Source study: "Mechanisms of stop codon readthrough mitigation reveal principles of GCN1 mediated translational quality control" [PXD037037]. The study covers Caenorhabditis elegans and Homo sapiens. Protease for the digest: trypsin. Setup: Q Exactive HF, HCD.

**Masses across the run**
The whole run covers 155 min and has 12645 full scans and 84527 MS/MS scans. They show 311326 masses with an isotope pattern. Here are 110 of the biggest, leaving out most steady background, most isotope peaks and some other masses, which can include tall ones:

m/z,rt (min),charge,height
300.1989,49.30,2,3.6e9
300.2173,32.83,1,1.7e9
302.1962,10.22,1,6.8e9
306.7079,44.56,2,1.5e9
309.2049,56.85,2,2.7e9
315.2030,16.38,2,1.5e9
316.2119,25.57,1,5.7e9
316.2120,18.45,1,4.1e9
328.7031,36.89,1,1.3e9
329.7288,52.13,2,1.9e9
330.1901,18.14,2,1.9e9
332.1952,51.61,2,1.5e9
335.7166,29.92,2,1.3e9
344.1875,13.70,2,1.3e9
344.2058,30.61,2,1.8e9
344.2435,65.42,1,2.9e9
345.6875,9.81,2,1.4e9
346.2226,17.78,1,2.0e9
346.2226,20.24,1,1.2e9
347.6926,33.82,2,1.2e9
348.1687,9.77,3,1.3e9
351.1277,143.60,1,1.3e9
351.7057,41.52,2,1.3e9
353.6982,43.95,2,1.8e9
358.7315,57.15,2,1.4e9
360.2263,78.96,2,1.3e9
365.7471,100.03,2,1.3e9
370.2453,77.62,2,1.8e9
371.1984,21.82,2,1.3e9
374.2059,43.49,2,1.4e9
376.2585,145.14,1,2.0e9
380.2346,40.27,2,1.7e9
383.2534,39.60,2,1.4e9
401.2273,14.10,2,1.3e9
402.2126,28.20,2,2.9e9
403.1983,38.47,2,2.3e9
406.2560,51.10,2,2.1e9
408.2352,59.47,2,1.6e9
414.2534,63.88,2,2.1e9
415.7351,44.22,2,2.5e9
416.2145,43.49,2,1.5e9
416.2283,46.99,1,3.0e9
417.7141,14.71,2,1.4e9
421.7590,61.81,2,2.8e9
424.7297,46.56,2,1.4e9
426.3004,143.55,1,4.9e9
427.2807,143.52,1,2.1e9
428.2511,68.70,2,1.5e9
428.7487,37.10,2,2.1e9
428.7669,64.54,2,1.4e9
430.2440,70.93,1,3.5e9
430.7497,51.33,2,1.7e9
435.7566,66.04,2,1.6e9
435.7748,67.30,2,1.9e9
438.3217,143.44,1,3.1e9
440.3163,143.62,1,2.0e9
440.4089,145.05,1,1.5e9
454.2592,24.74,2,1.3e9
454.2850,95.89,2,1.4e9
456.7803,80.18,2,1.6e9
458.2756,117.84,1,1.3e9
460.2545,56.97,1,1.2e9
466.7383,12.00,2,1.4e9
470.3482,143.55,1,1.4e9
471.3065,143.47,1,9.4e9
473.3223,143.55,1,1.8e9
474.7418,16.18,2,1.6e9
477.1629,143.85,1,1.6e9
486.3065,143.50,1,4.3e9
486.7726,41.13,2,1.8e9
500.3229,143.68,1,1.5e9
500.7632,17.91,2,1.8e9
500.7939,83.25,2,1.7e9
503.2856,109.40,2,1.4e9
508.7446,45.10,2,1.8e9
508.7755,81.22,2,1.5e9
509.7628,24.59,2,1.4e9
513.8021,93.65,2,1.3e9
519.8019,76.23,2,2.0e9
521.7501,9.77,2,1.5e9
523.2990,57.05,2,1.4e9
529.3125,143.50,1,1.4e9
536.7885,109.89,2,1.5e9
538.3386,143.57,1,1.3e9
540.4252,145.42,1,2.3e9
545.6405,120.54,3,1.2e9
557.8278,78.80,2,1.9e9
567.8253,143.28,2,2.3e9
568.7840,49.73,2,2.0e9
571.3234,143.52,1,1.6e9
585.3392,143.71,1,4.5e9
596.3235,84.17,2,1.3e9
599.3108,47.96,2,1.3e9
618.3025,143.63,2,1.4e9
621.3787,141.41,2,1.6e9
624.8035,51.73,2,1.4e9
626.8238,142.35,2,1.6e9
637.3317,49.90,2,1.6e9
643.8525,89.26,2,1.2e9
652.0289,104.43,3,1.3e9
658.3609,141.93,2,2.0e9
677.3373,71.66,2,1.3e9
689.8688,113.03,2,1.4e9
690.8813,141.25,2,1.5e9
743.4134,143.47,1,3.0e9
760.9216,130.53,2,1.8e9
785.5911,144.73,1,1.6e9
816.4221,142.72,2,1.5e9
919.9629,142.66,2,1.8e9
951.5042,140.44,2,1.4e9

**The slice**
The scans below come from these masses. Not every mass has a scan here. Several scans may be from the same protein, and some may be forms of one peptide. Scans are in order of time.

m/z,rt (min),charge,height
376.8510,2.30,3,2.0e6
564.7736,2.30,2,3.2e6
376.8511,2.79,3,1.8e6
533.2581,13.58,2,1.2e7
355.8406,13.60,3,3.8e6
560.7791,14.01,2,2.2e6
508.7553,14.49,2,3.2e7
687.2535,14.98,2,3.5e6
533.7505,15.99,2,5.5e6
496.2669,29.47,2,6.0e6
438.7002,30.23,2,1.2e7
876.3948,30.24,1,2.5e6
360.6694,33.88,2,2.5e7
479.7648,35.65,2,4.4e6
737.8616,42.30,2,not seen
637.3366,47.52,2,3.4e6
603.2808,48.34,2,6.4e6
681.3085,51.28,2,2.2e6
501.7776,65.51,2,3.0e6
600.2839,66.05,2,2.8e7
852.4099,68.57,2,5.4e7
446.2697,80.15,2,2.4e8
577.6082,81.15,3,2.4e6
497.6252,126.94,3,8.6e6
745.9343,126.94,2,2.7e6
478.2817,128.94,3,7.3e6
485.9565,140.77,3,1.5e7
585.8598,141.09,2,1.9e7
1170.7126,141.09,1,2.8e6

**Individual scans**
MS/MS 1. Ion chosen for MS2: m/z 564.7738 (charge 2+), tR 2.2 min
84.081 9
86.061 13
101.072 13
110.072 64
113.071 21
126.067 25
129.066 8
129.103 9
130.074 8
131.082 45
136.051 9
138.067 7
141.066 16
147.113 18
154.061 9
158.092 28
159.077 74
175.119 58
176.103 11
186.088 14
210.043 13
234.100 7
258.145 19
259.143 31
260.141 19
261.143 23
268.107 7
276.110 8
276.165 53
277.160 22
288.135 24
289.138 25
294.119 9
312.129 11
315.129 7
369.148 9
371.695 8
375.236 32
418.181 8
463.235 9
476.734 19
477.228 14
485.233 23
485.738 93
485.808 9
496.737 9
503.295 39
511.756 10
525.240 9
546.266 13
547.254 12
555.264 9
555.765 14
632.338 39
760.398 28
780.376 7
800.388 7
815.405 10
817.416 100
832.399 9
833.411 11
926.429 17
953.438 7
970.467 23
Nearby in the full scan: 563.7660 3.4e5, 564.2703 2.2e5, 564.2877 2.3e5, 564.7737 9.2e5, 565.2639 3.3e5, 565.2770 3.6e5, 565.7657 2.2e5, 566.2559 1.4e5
Ranked matches:
1. GTH[Oxidation]GQEQVTR, probability 90%
Fragment ions: 817.416 [y7], 485.738 [y8++], 159.077 [b2], 110.072 [imm. H], 175.119 [y1], 276.165 [y2], 131.082 [a2], 503.295 [y4], 632.338 [y5], 375.236 [y3], 259.143 [y2-NH3], 760.398 [y6], 158.092 [y1-NH3], 485.233 [QEQV internal], 970.467 [y8], 476.734 [y8-H2O++], 141.066 [b2-H2O], 477.228 [y8-NH3++], 555.765 [precursor-H2O++], 186.088 [GQ internal], 101.072 [imm. Q], 312.129 [b3], 369.148 [b4], 294.119 [b3-H2O], 418.181 [b8-H2O++], 371.695 [y6-H2O++], 953.438 [y8-NH3], 800.388 [y7-NH3], 315.129 [GQE internal]

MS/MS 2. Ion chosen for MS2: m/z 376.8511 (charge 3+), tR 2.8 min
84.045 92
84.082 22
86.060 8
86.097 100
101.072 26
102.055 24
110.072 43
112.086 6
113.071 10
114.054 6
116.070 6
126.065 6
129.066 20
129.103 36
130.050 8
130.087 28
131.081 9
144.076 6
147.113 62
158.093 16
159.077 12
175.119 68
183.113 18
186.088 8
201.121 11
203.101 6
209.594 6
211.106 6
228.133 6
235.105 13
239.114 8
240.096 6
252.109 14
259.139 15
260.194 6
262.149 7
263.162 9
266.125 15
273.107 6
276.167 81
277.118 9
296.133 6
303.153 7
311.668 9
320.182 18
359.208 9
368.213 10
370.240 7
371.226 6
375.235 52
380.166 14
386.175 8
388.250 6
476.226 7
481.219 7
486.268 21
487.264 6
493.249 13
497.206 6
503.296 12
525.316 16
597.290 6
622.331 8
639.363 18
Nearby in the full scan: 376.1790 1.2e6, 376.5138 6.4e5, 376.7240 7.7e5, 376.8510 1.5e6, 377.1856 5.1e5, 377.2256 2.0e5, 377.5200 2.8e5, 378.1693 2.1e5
The same neutral mass as scan 1, at another charge. The peaks in common include that scan's b2, y1, y2, y3 and y4.
Ranked matches:
1. GTH[Oxidation]GQEQVTR, probability 60%
Fragment ions: 84.045 [imm. E-H2O], 276.167 [y2], 175.119 [y1], 375.235 [y3], 110.072 [imm. H], 101.072 [imm. Q], 102.055 [imm. E], 486.268 [y4-NH3], 158.093 [y1-NH3], 259.139 [y2-NH3], 159.077 [b2], 503.296 [y4], 131.081 [a2], 112.086 [imm. R-NH3], 497.206 [b5]

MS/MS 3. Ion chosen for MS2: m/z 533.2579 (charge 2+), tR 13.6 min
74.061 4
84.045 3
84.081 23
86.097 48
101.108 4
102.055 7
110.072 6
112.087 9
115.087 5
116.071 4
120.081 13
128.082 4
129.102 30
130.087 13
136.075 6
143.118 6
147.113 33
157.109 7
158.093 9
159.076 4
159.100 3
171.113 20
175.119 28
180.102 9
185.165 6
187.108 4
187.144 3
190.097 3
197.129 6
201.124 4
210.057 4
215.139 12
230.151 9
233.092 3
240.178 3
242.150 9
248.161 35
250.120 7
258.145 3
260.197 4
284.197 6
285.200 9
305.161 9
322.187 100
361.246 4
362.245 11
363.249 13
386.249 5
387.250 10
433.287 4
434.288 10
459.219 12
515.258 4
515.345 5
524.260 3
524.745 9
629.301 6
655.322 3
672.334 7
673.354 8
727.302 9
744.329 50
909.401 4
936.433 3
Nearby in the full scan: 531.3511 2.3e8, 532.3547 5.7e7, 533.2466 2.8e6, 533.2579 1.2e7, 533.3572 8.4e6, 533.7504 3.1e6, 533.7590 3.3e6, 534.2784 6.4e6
Ranked matches:
1. RNQTEDFR, probability 98%
Fragment ions: 322.187 [y2], 744.329 [b6], 175.119 [y1], 120.081 [imm. F], 727.302 [b6-NH3], 524.745 [precursor-NH3++], 305.161 [y2-NH3], 158.093 [y1-NH3], 112.087 [imm. R-NH3], 157.109 [y1-H2O], 102.055 [imm. E], 629.301 [b5], 909.401 [y7], 74.061 [imm. T], 84.045 [imm. E-H2O]

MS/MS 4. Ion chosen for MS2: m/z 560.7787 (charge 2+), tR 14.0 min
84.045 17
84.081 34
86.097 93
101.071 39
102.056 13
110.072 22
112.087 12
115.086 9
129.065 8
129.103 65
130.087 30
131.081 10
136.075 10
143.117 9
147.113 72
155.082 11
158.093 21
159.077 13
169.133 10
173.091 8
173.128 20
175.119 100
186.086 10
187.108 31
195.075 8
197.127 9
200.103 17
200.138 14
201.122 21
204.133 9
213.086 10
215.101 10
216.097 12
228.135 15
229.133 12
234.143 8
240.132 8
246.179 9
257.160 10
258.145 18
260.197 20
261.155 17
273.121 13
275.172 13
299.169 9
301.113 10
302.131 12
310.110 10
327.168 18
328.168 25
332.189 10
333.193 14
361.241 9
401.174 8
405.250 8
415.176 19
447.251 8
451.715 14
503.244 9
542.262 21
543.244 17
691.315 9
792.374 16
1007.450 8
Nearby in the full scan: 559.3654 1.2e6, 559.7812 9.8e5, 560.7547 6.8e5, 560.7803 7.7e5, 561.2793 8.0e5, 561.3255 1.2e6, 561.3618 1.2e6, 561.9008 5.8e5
Ranked matches:
1. LSQTDETAQK, probability 95%
Fragment ions: 86.097 [imm. L/I], 147.113 [y1], 129.103 [y1-H2O], 101.071 [imm. Q], 84.081 [imm. K-NH3], 130.087 [y1-NH3], 201.122 [b2], 173.128 [a2], 258.145 [y2-NH3], 84.045 [imm. E-H2O], 792.374 [y7], 451.715 [y8-H2O++], 275.172 [y2], 102.056 [imm. E], 302.131 [ETA internal], 257.160 [y2-H2O], 691.315 [y6], 1007.450 [y9], 447.251 [y4]

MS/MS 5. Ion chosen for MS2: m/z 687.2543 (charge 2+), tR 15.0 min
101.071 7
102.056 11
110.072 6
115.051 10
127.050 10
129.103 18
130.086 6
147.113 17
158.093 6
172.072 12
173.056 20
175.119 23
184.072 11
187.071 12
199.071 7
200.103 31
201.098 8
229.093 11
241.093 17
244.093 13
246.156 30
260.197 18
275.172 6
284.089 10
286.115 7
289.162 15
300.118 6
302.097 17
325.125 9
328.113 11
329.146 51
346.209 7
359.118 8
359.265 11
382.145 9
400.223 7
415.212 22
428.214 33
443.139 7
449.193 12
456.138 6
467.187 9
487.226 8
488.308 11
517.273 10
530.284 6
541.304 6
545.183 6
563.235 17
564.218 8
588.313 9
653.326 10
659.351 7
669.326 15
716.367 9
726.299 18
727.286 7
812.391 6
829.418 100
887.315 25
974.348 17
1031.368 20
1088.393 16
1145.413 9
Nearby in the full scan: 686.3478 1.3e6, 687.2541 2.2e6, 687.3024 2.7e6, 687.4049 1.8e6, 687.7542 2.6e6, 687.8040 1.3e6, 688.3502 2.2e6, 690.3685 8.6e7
Ranked matches:
1. GGGGGGGSC[Carbamidomethyl]YN[Deamidated]C[Carbamidomethyl]GGR, probability 95%
Fragment ions: 887.315 [y7], 175.119 [y1], 1031.368 [y9], 974.348 [y8], 1088.393 [y10], 289.162 [y3], 449.193 [y4], 172.072 [b3], 229.093 [b4], 115.051 [b2], 1145.413 [y11], 382.145 [b7-H2O], 325.125 [b6-H2O], 564.218 [y5], 201.098 [a4], 727.286 [y6], 286.115 [b5], 158.093 [y1-NH3]

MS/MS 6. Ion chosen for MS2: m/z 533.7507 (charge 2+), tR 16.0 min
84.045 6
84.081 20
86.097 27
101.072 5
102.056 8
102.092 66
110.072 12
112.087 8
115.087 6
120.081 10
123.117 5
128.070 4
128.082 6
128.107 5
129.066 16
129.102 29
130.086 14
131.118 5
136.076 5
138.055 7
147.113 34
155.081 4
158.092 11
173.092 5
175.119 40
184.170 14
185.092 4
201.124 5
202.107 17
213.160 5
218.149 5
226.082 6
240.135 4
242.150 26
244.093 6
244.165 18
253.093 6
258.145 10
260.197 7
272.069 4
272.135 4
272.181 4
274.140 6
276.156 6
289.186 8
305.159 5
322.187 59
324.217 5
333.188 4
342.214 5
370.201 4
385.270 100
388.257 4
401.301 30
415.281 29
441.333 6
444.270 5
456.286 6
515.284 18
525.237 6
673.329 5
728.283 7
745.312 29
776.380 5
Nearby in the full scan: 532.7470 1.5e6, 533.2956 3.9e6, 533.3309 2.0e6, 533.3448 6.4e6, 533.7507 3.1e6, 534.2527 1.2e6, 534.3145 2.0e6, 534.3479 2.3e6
Ranked matches:
1. RN[Deamidated]QTEDFR, probability 40%
Fragment ions: 322.187 [y2], 175.119 [y1], 745.312 [b6], 158.092 [y1-NH3], 120.081 [imm. F], 102.056 [imm. E], 112.087 [imm. R-NH3], 728.283 [b6-NH3], 525.237 [precursor-NH3++], 84.045 [imm. E-H2O], 305.159 [y2-NH3], 101.072 [imm. Q], 272.135 [b2]

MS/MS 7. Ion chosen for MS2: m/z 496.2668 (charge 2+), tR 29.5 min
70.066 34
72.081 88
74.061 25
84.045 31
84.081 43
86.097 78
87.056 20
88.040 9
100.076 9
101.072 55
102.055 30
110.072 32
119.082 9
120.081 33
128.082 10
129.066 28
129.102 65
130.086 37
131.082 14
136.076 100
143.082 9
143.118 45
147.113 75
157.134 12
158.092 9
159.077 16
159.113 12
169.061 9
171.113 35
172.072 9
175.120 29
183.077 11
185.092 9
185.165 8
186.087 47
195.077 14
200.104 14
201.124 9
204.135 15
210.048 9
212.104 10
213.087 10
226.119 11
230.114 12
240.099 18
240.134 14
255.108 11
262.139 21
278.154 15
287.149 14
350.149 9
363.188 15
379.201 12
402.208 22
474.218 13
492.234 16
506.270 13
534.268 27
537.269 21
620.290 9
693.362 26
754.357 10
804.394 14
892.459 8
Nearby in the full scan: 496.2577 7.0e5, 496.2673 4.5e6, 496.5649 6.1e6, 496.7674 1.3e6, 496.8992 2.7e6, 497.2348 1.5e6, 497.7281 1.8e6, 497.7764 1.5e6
Ranked matches:
1. VAQGVSATMK, probability 99%
Fragment ions: 72.081 [imm. V], 147.113 [y1], 129.102 [y1-H2O], 101.072 [imm. Q], 143.118 [a2], 84.081 [imm. K-NH3], 130.086 [y1-NH3], 171.113 [b2], 84.045 [imm. Q-NH3], 693.362 [y7], 74.061 [imm. T], 402.208 [y8-H2O++], 537.269 [y5], 278.154 [y2], 804.394 [y8-NH3], 379.201 [y3], 892.459 [y9]

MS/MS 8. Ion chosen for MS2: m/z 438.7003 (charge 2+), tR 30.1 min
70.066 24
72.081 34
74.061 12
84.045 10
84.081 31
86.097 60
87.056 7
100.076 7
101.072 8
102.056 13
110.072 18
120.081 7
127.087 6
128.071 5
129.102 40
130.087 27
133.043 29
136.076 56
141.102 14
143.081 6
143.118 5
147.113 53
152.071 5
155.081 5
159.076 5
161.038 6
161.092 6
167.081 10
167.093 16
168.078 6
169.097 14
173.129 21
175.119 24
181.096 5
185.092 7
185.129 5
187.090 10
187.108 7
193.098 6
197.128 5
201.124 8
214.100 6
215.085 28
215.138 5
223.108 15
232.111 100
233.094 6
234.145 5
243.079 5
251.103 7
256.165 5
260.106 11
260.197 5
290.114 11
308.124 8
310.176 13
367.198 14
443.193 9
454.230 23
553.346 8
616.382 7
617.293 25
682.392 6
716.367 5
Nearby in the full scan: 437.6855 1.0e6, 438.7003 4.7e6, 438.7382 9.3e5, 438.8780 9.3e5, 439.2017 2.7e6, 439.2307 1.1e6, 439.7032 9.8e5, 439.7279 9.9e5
Ranked matches:
1. C[Carbamidomethyl]VYSGYK, probability 99%
Fragment ions: 232.111 [a2], 136.076 [imm. Y], 147.113 [y1], 129.102 [y1-H2O], 72.081 [imm. V], 84.081 [imm. K-NH3], 133.043 [a1], 130.087 [y1-NH3], 617.293 [y5], 454.230 [y4], 223.108 [YS-CO internal], 367.198 [y3], 310.176 [y2], 290.114 [YSG-H2O internal], 260.106 [b2], 308.124 [YSG internal], 251.103 [YS internal], 233.094 [YS-H2O internal], 716.367 [y6]

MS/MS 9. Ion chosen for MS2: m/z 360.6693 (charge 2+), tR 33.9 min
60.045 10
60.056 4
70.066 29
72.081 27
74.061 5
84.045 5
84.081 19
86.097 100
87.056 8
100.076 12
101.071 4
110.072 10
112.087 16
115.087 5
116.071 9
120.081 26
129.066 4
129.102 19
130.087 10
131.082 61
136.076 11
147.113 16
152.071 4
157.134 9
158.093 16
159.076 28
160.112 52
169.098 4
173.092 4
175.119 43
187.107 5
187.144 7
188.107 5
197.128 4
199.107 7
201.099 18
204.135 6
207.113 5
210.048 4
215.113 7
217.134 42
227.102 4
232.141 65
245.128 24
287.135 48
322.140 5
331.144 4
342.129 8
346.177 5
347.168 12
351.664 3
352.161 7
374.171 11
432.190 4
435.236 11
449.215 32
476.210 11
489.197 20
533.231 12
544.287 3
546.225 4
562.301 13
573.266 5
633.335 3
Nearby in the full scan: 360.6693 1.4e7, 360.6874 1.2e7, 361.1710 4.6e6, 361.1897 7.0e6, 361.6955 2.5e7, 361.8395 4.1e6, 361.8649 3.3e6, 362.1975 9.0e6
Ranked matches:
1. TANSDGR, probability 95%
Fragment ions: 232.141 [y2], 287.135 [b3], 175.119 [y1], 489.197 [b5], 112.087 [imm. R-NH3], 158.093 [y1-NH3], 347.168 [y3], 374.171 [b4], 60.045 [imm. S], 87.056 [imm. N], 215.113 [y2-NH3], 74.061 [a1], 173.092 [b2], 351.664 [precursor-H2O++]

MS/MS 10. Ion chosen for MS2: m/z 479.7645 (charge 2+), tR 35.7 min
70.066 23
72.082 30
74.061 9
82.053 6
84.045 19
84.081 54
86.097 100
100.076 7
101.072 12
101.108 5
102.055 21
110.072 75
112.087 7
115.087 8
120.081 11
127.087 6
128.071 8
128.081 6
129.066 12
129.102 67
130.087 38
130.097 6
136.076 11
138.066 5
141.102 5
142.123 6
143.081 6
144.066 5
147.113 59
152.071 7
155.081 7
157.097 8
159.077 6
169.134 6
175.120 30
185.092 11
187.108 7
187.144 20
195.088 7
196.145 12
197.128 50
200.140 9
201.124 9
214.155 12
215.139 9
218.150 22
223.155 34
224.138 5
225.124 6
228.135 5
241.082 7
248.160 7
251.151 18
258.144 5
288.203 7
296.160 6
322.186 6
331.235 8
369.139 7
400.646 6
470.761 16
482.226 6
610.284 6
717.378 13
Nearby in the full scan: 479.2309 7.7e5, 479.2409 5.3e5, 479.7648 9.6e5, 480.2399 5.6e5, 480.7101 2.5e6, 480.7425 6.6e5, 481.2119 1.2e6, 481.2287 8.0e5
Ranked matches:
1. QIEEQLAK, probability 98%
Fragment ions: 86.097 [imm. L/I], 129.102 [y1-H2O], 147.113 [y1], 84.081 [imm. K-NH3], 130.087 [y1-NH3], 218.150 [y2], 102.055 [imm. E], 84.045 [imm. E-H2O], 470.761 [precursor-H2O++], 717.378 [y6], 214.155 [a2], 101.072 [a1], 201.124 [y2-NH3], 200.140 [y2-H2O], 331.235 [y3], 610.284 [b5-H2O], 225.124 [b2-NH3], 482.226 [b4-H2O], 224.138 [b2-H2O], 101.108 [imm. K]

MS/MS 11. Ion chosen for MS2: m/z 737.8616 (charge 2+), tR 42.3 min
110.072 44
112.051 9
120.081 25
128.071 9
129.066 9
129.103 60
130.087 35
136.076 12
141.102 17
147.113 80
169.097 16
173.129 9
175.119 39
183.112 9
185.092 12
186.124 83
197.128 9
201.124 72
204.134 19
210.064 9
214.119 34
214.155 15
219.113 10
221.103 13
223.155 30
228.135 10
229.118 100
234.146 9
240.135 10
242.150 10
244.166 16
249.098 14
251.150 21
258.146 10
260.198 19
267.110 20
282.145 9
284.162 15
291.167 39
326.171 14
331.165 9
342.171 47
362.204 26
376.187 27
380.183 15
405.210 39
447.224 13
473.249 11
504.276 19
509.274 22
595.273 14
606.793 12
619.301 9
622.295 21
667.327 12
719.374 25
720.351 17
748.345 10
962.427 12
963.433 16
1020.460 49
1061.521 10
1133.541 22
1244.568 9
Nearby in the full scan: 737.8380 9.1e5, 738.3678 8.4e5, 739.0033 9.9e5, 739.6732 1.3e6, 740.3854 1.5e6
Ranked matches:
1. NVQIGSQEDVGNSK, probability 99%
Fragment ions: 186.124 [a2], 147.113 [y1], 129.103 [y1-H2O], 1020.460 [y10], 342.171 [b3], 405.210 [y4], 130.087 [y1-NH3], 214.119 [b2], 1133.541 [y11], 622.295 [y12-H2O++], 504.276 [y5], 963.433 [y9], 748.345 [y7], 258.146 [IGS internal], 240.135 [IGS-H2O internal], 619.301 [y6], 234.146 [y2], 1244.568 [y12-NH3], 331.165 [y3-NH3]

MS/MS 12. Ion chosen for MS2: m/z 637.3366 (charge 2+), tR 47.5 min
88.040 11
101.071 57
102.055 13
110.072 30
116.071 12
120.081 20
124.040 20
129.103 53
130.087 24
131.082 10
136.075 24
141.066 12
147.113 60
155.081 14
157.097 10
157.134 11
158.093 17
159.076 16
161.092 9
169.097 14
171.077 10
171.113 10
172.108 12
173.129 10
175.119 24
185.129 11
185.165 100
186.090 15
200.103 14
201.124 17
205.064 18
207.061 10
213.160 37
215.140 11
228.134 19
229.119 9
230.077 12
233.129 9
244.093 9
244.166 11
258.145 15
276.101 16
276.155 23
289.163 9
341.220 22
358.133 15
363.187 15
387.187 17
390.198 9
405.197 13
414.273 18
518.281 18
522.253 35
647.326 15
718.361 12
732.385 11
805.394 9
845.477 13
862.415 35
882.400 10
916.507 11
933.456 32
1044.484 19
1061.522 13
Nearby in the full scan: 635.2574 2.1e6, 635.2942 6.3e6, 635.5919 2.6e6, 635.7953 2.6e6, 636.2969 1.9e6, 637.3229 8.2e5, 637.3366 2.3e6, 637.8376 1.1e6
Ranked matches:
1. IVQAGSAELEEK, probability 99%
Fragment ions: 185.165 [a2], 147.113 [y1], 101.071 [imm. Q], 129.103 [y1-H2O], 213.160 [b2], 862.415 [y8], 522.253 [y10-H2O++], 933.456 [y9], 130.087 [y1-NH3], 276.155 [y2], 341.220 [b3], 1044.484 [y10-NH3], 228.134 [VQ internal], 518.281 [y4], 387.187 [y3-H2O], 159.076 [SA internal], 647.326 [y5], 258.145 [y2-H2O], 200.103 [QA internal], 102.055 [imm. E], 405.197 [y3], 1061.522 [y10], 141.066 [SA-H2O internal], 718.361 [y6], 172.108 [QA-CO internal], 131.082 [SA-CO internal], 805.394 [y7]

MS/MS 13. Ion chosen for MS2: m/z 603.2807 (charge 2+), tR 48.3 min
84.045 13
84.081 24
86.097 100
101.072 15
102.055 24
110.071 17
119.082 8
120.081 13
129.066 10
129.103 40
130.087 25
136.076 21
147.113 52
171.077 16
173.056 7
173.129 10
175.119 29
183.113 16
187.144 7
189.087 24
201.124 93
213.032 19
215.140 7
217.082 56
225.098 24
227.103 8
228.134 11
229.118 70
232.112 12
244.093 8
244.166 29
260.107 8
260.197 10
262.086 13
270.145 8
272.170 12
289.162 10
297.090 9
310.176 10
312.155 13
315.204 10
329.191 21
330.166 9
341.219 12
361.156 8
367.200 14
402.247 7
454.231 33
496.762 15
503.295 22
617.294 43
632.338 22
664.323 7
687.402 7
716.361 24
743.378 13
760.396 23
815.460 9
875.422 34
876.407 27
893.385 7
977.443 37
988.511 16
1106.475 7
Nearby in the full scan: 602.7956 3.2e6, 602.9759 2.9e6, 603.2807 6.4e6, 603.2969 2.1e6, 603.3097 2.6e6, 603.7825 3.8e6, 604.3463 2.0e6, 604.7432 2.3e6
Relative to scan 8, this peptide measures about 329.16 Da heavier. Shared peaks include scan 8's y1, y2, y3, y4, y5 and y6.
Ranked matches:
1. VETC[Carbamidomethyl]VYSGYK, probability 99%
Fragment ions: 201.124 [a2], 229.118 [b2], 147.113 [y1], 617.294 [y5], 129.103 [y1-H2O], 977.443 [y8], 454.231 [y4], 130.087 [y1-NH3], 102.055 [imm. E], 716.361 [y6], 84.081 [imm. K-NH3], 136.076 [imm. Y], 367.200 [y3], 84.045 [imm. E-H2O], 312.155 [b3-H2O], 310.176 [y2], 330.166 [b3], 361.156 [TC[Carbamidomethyl]V internal], 1106.475 [y9]

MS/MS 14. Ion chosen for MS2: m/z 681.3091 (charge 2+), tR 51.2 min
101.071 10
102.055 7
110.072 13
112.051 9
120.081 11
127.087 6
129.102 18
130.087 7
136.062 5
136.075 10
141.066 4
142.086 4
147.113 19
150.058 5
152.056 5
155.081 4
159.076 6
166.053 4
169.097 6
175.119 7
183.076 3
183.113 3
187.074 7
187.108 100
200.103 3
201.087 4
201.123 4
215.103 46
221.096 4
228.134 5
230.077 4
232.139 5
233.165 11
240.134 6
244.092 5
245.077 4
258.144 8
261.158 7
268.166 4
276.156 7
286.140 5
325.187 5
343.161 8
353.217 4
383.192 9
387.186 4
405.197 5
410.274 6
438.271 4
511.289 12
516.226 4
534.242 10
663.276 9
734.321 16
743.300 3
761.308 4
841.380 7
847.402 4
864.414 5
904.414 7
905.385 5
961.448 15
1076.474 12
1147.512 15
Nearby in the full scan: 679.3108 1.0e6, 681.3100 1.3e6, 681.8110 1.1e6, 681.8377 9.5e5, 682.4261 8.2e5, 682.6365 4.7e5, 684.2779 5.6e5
Ranked matches:
1. DVADGGLAEEEEK, probability 99%
Fragment ions: 187.108 [a2], 215.103 [b2], 147.113 [y1], 129.102 [y1-H2O], 734.321 [y6], 1147.512 [y11], 961.448 [y9], 1076.474 [y10], 534.242 [y4], 343.161 [VADG internal], 258.144 [a3], 130.087 [y1-NH3], 102.055 [imm. E], 276.156 [y2], 286.140 [b3], 244.092 [ADG internal], 405.197 [y3], 228.134 [GGL internal], 387.186 [y3-H2O], 516.226 [y4-H2O], 847.402 [y7], 230.077 [DGG internal], 201.087 [AE internal], 183.076 [AE-H2O internal]

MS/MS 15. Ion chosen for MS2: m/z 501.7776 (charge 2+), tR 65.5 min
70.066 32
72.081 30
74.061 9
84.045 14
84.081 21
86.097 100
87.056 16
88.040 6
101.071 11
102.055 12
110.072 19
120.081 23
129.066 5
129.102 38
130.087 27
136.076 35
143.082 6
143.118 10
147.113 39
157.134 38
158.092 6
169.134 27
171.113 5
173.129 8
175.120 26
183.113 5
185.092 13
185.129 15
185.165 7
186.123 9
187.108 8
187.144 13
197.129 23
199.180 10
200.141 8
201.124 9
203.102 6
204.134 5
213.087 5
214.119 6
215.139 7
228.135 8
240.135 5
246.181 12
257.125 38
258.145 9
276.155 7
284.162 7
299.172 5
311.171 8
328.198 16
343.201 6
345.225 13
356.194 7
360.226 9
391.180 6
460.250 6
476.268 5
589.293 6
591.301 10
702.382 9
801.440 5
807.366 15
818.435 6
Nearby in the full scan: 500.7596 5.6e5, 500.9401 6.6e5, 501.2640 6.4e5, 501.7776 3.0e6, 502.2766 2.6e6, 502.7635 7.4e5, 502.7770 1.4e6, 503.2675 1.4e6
Ranked matches:
1. ALNLTVDEK, probability 99%
Fragment ions: 86.097 [imm. L/I], 147.113 [y1], 129.102 [y1-H2O], 157.134 [a2], 72.081 [imm. V], 130.087 [y1-NH3], 84.081 [imm. K-NH3], 87.056 [imm. N], 185.129 [b2], 84.045 [imm. E-H2O], 102.055 [imm. E], 591.301 [y5], 74.061 [imm. T], 258.145 [y2-H2O], 276.155 [y2], 391.180 [y3], 818.435 [y7], 88.040 [imm. D], 299.172 [b3]

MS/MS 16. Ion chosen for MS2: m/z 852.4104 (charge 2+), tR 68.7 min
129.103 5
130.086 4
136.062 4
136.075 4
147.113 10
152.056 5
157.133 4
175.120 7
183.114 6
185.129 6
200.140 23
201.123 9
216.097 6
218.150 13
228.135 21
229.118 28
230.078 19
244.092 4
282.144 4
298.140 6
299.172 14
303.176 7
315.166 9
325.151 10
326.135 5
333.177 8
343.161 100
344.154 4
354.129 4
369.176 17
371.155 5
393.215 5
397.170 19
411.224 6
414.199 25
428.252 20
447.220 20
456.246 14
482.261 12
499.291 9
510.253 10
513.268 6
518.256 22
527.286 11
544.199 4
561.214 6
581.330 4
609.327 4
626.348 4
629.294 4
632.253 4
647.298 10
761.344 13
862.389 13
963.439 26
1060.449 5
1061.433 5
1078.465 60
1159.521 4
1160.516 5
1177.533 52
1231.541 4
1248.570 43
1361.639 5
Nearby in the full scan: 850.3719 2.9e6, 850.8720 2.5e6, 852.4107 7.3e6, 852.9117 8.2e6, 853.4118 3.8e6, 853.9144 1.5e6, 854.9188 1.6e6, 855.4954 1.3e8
Ranked matches:
1. LDNLAVDTTNEANDAK, probability 99%
Fragment ions: 343.161 [b3], 1078.465 [y10], 1177.533 [y11], 1248.570 [y12], 229.118 [b2], 963.439 [y9], 414.199 [DNLA internal], 200.140 [y2-H2O], 518.256 [y5], 228.135 [NL internal], 428.252 [a4], 447.220 [y4], 230.078 [DN internal], 456.246 [b4], 299.172 [NLA internal], 218.150 [y2], 761.344 [y7], 862.389 [y8], 527.286 [b5], 510.253 [b5-NH3], 647.298 [y6], 147.113 [y1], 325.151 [b3-H2O], 315.166 [a3], 499.291 [a5], 201.123 [a2], 333.177 [y3], 216.097 [TN internal], 185.129 [LA internal], 129.103 [y1-H2O], 326.135 [b3-NH3], 1061.433 [y10-NH3], 1160.516 [y11-NH3], 1060.449 [y10-H2O], 609.327 [b6-NH3], 244.092 [NE internal], 1159.521 [y11-H2O], 1231.541 [y12-NH3], 626.348 [b6], 157.133 [LA-CO internal], 130.086 [y1-NH3], 629.294 [y6-H2O]

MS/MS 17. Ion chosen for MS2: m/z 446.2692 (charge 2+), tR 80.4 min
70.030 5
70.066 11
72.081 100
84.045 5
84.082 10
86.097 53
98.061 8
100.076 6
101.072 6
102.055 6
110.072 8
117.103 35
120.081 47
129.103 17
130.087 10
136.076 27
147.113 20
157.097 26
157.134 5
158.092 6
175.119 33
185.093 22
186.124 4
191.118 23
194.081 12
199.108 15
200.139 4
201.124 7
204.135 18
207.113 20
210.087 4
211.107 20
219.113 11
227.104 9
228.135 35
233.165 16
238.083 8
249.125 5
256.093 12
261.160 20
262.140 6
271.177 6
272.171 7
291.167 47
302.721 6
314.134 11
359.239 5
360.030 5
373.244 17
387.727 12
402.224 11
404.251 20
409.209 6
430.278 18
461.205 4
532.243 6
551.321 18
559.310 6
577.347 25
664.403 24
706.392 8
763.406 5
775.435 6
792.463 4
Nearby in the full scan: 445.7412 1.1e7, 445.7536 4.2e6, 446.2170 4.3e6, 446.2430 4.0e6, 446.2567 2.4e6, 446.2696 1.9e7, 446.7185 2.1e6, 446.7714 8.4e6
Ranked matches:
1. VQIFLSGK, probability 99%
Fragment ions: 72.081 [imm. V], 86.097 [imm. L/I], 120.081 [imm. F], 291.167 [y3], 228.135 [b2], 664.403 [y6], 404.251 [y4], 147.113 [y1], 211.107 [b2-NH3], 261.160 [IF internal], 551.321 [y5], 204.135 [y2], 129.103 [y1-H2O], 233.165 [IF-CO internal], 387.727 [y7-H2O++], 130.087 [y1-NH3], 84.082 [imm. K-NH3], 201.124 [LS internal], 775.435 [y7-NH3], 101.072 [imm. Q], 84.045 [imm. Q-NH3], 792.463 [y7], 186.124 [y2-H2O], 200.139 [a2]

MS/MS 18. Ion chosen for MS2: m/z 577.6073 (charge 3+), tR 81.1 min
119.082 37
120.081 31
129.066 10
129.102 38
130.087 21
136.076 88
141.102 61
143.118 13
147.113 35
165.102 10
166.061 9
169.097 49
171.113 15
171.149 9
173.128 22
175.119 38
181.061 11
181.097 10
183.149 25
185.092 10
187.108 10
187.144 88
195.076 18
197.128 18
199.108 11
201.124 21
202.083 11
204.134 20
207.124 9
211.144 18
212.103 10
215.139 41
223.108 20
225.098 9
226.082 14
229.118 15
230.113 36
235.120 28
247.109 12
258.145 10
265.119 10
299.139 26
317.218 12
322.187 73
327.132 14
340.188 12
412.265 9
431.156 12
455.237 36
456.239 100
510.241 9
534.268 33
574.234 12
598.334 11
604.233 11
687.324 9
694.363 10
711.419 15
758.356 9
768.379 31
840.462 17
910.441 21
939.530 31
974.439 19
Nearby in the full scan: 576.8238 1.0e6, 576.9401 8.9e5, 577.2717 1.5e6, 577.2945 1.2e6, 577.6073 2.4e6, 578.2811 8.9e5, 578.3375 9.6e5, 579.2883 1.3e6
Ranked matches:
1. QNSYEPLEPHPDFR via the M+2 peak, probability 75%
Fragment ions: 136.076 [imm. Y], 322.187 [y2], 175.119 [y1], 534.268 [y4], 120.081 [imm. F], 768.379 [y6], 226.082 [b2-NH3], 340.188 [EPL internal], 604.233 [b5-H2O], 225.098 [b2-H2O]

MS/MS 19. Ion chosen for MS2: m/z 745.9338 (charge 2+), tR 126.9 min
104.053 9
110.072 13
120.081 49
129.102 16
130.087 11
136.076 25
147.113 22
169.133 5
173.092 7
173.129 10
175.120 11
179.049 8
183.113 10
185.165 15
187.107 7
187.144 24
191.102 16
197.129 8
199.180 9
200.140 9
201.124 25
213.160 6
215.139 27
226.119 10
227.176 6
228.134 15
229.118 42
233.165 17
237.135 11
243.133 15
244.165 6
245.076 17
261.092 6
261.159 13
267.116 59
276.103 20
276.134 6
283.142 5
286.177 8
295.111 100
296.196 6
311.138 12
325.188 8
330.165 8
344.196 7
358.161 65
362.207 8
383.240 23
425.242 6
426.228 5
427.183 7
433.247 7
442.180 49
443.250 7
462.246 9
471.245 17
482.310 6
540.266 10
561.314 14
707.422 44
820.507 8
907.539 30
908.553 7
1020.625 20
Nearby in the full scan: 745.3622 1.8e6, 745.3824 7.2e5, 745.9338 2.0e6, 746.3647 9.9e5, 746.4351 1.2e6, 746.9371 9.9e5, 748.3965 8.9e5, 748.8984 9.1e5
Ranked matches:
1. LDELLSLPQVHVK, probability 99%
Fragment ions: 358.161 [b3], 707.422 [y6], 229.118 [b2], 907.539 [y8], 201.124 [a2], 383.240 [y3], 147.113 [y1], 1020.625 [y9], 471.245 [b4], 129.102 [y1-H2O], 561.314 [PQVHV internal], 110.072 [imm. H], 130.087 [y1-NH3], 462.246 [PQVH internal], 820.507 [y7], 330.165 [a3], 325.188 [PQV internal], 443.250 [a4], 482.310 [y4]

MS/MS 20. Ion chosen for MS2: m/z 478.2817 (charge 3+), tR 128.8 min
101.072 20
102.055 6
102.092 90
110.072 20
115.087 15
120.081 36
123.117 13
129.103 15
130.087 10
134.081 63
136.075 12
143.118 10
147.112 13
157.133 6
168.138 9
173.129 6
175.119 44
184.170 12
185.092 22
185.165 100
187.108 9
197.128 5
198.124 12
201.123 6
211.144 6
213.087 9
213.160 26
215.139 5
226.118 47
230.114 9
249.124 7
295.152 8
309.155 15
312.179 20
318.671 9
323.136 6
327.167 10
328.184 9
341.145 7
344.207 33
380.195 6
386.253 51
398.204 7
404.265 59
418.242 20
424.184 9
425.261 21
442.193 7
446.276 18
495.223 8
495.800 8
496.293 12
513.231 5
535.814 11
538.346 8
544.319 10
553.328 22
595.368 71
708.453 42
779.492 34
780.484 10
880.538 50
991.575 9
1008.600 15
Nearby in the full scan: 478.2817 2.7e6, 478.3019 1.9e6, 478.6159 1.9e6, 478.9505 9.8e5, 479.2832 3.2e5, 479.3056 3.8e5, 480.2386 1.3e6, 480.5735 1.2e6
Ranked matches:
1. IVDPQTALGLLHR, probability 99%
Fragment ions: 185.165 [a2], 595.368 [y5], 880.538 [y8], 226.118 [PQ internal], 175.119 [y1], 708.453 [y6], 779.492 [y7], 213.160 [b2], 553.328 [y10++], 185.092 [DP-CO internal], 425.261 [y3], 101.072 [imm. Q], 312.179 [y2], 110.072 [imm. H], 1008.600 [y9], 309.155 [PQT-H2O internal], 198.124 [PQ-CO internal], 496.293 [y9-NH3++], 327.167 [PQT internal], 544.319 [y10-H2O++], 213.087 [DP internal], 328.184 [b3], 991.575 [y9-NH3], 230.114 [QT internal], 538.346 [y4], 495.800 [y9-H2O++], 295.152 [y2-NH3], 442.193 [DPQT internal], 341.145 [DPQ internal], 398.204 [PQTA internal]

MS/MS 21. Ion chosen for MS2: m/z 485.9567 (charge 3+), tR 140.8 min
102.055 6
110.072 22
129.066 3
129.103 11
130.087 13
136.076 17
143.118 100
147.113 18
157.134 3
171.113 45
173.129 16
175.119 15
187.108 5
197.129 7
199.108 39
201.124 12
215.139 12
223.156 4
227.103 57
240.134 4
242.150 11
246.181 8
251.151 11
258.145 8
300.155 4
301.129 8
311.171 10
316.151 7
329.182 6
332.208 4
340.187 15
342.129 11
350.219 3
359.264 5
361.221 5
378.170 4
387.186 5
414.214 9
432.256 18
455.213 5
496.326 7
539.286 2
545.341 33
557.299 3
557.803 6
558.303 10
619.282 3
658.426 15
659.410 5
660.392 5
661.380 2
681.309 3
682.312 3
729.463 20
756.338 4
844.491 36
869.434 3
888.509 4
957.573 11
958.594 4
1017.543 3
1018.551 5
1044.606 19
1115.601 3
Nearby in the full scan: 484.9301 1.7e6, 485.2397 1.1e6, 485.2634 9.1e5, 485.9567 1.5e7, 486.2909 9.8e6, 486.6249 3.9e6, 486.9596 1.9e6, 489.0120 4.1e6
Ranked matches:
1. AVAGLSLDAILAK[Carboxymethyl]R, probability 75%
Fragment ions: 143.118 [a2], 171.113 [b2], 844.491 [y7], 545.341 [y4], 729.463 [y6], 1044.606 [y9], 432.256 [y3], 173.129 [LS-CO internal], 658.426 [y5], 175.119 [y1], 201.124 [LS internal], 242.150 [b3], 957.573 [y8], 258.145 [AK[Carboxymethyl] internal], 316.151 [SLD internal], 329.182 [AGLS internal], 387.186 [SLDA internal], 361.221 [y2], 300.155 [LDA internal], 129.066 [AG internal]

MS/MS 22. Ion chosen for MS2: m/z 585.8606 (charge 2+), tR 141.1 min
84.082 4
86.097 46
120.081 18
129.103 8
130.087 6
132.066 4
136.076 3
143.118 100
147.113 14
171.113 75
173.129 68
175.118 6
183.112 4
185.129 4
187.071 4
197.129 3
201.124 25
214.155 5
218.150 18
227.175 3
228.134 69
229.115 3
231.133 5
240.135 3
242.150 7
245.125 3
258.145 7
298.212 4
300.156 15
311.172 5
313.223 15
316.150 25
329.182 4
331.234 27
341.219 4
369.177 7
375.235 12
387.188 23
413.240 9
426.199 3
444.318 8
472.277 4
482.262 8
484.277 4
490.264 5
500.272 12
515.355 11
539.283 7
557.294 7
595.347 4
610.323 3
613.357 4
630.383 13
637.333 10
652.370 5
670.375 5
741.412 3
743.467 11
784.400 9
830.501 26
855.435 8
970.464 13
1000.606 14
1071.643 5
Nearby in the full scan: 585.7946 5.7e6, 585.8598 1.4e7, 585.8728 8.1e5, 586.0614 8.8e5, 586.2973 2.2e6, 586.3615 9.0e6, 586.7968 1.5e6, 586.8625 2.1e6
Ranked matches:
1. VAGLSLDAILAK, probability 99%
Fragment ions: 143.118 [a2], 171.113 [b2], 228.134 [b3], 86.097 [imm. L/I], 331.234 [y3], 830.501 [y8], 201.124 [y2-NH3], 316.150 [SLD internal], 387.188 [SLDA internal], 218.150 [y2], 313.223 [y3-H2O], 300.156 [LDA internal], 1000.606 [y10], 147.113 [y1], 630.383 [y6], 515.355 [y5], 743.467 [y7], 413.240 [LDAI internal], 129.103 [y1-H2O], 444.318 [y4], 242.150 [AGL internal], 258.145 [GLS internal], 130.087 [y1-NH3], 1071.643 [y11], 329.182 [AGLS internal], 187.071 [DA internal], 185.129 [AI internal], 341.219 [b4], 298.212 [AIL internal], 613.357 [y6-NH3], 84.082 [imm. K-NH3], 240.135 [GLS-H2O internal], 227.175 [IL internal]

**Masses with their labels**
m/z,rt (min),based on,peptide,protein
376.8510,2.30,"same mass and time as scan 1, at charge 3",GTH[Oxidation]GQEQVTR,rpl-24
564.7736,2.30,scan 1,GTH[Oxidation]GQEQVTR,rpl-24
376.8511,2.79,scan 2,GTH[Oxidation]GQEQVTR (uncertain),"rpl-24, if the peptide is right"
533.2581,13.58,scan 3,RNQTEDFR,rpl-24
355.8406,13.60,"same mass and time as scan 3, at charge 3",RNQTEDFR,rpl-24
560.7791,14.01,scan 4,LSQTDETAQK,Midasin (L8E6W9)
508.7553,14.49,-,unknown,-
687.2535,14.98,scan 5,GGGGGGGSC[Carbamidomethyl]YN[Deamidated]C[Carbamidomethyl]GGR,CCHC-type domain-containing protein (Q966I7)
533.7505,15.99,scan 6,RN[Deamidated]QTEDFR (only a guess),"rpl-24, if the peptide is right"
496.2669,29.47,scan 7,VAQGVSATMK,T22D1.3
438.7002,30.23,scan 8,C[Carbamidomethyl]VYSGYK,rpl-24
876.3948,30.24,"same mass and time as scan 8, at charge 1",C[Carbamidomethyl]VYSGYK,rpl-24
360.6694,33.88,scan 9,TANSDGR,gsa-1
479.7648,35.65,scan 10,QIEEQLAK,gsa-1
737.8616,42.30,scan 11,NVQIGSQEDVGNSK,mel-46
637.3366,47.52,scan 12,IVQAGSAELEEK,Midasin (L8E6W9)
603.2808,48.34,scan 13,VETC[Carbamidomethyl]VYSGYK,rpl-24
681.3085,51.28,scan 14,DVADGGLAEEEEK,Midasin (L8E6W9)
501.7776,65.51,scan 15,ALNLTVDEK,Midasin (L8E6W9)
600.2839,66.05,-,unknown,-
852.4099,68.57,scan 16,LDNLAVDTTNEANDAK,cey-4
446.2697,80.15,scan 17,VQIFLSGK,rpl-24
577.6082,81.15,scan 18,QNSYEPLEPHPDFR via the M+2 peak (uncertain),"Midasin (L8E6W9), if the peptide is right"
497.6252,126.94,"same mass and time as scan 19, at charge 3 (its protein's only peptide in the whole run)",LDELLSLPQVHVK,5'-nucleotidase (Q95ZJ9) (rests on one peptide)
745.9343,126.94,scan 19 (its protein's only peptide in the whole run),LDELLSLPQVHVK,5'-nucleotidase (Q95ZJ9) (rests on one peptide)
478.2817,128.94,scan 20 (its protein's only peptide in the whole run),IVDPQTALGLLHR,cpf-2 (rests on one peptide)
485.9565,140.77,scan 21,AVAGLSLDAILAK[Carboxymethyl]R (uncertain),"rpl-24, if the peptide is right"
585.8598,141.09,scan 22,VAGLSLDAILAK,rpl-24
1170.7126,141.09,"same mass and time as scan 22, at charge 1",VAGLSLDAILAK,rpl-24

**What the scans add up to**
- Scans 1, 3, 8, 13, 17 and 22: 6 peptides of Large ribosomal subunit protein eL24 (rpl-24, O01868). These scans cover residues 3-12, 28-35, 62-71 and 85-104 of its 159 residues. Scans 2, 6 and 21 may belong here too.
- Scans 4, 12, 14 and 15: 4 peptides of Midasin (CELE_F55F10.1, L8E6W9). These scans cover residues 44-55, 1628-1636, 3375-3384 and 3884-3896 of its 4362 residues. Scan 18 may belong here too.
- Scans 9 and 10: 2 peptides of Guanine nucleotide-binding protein G(s) subunit alpha (gsa-1, Q7KPV0). These scans cover residues 24-31 and 334-340 of its 378 residues.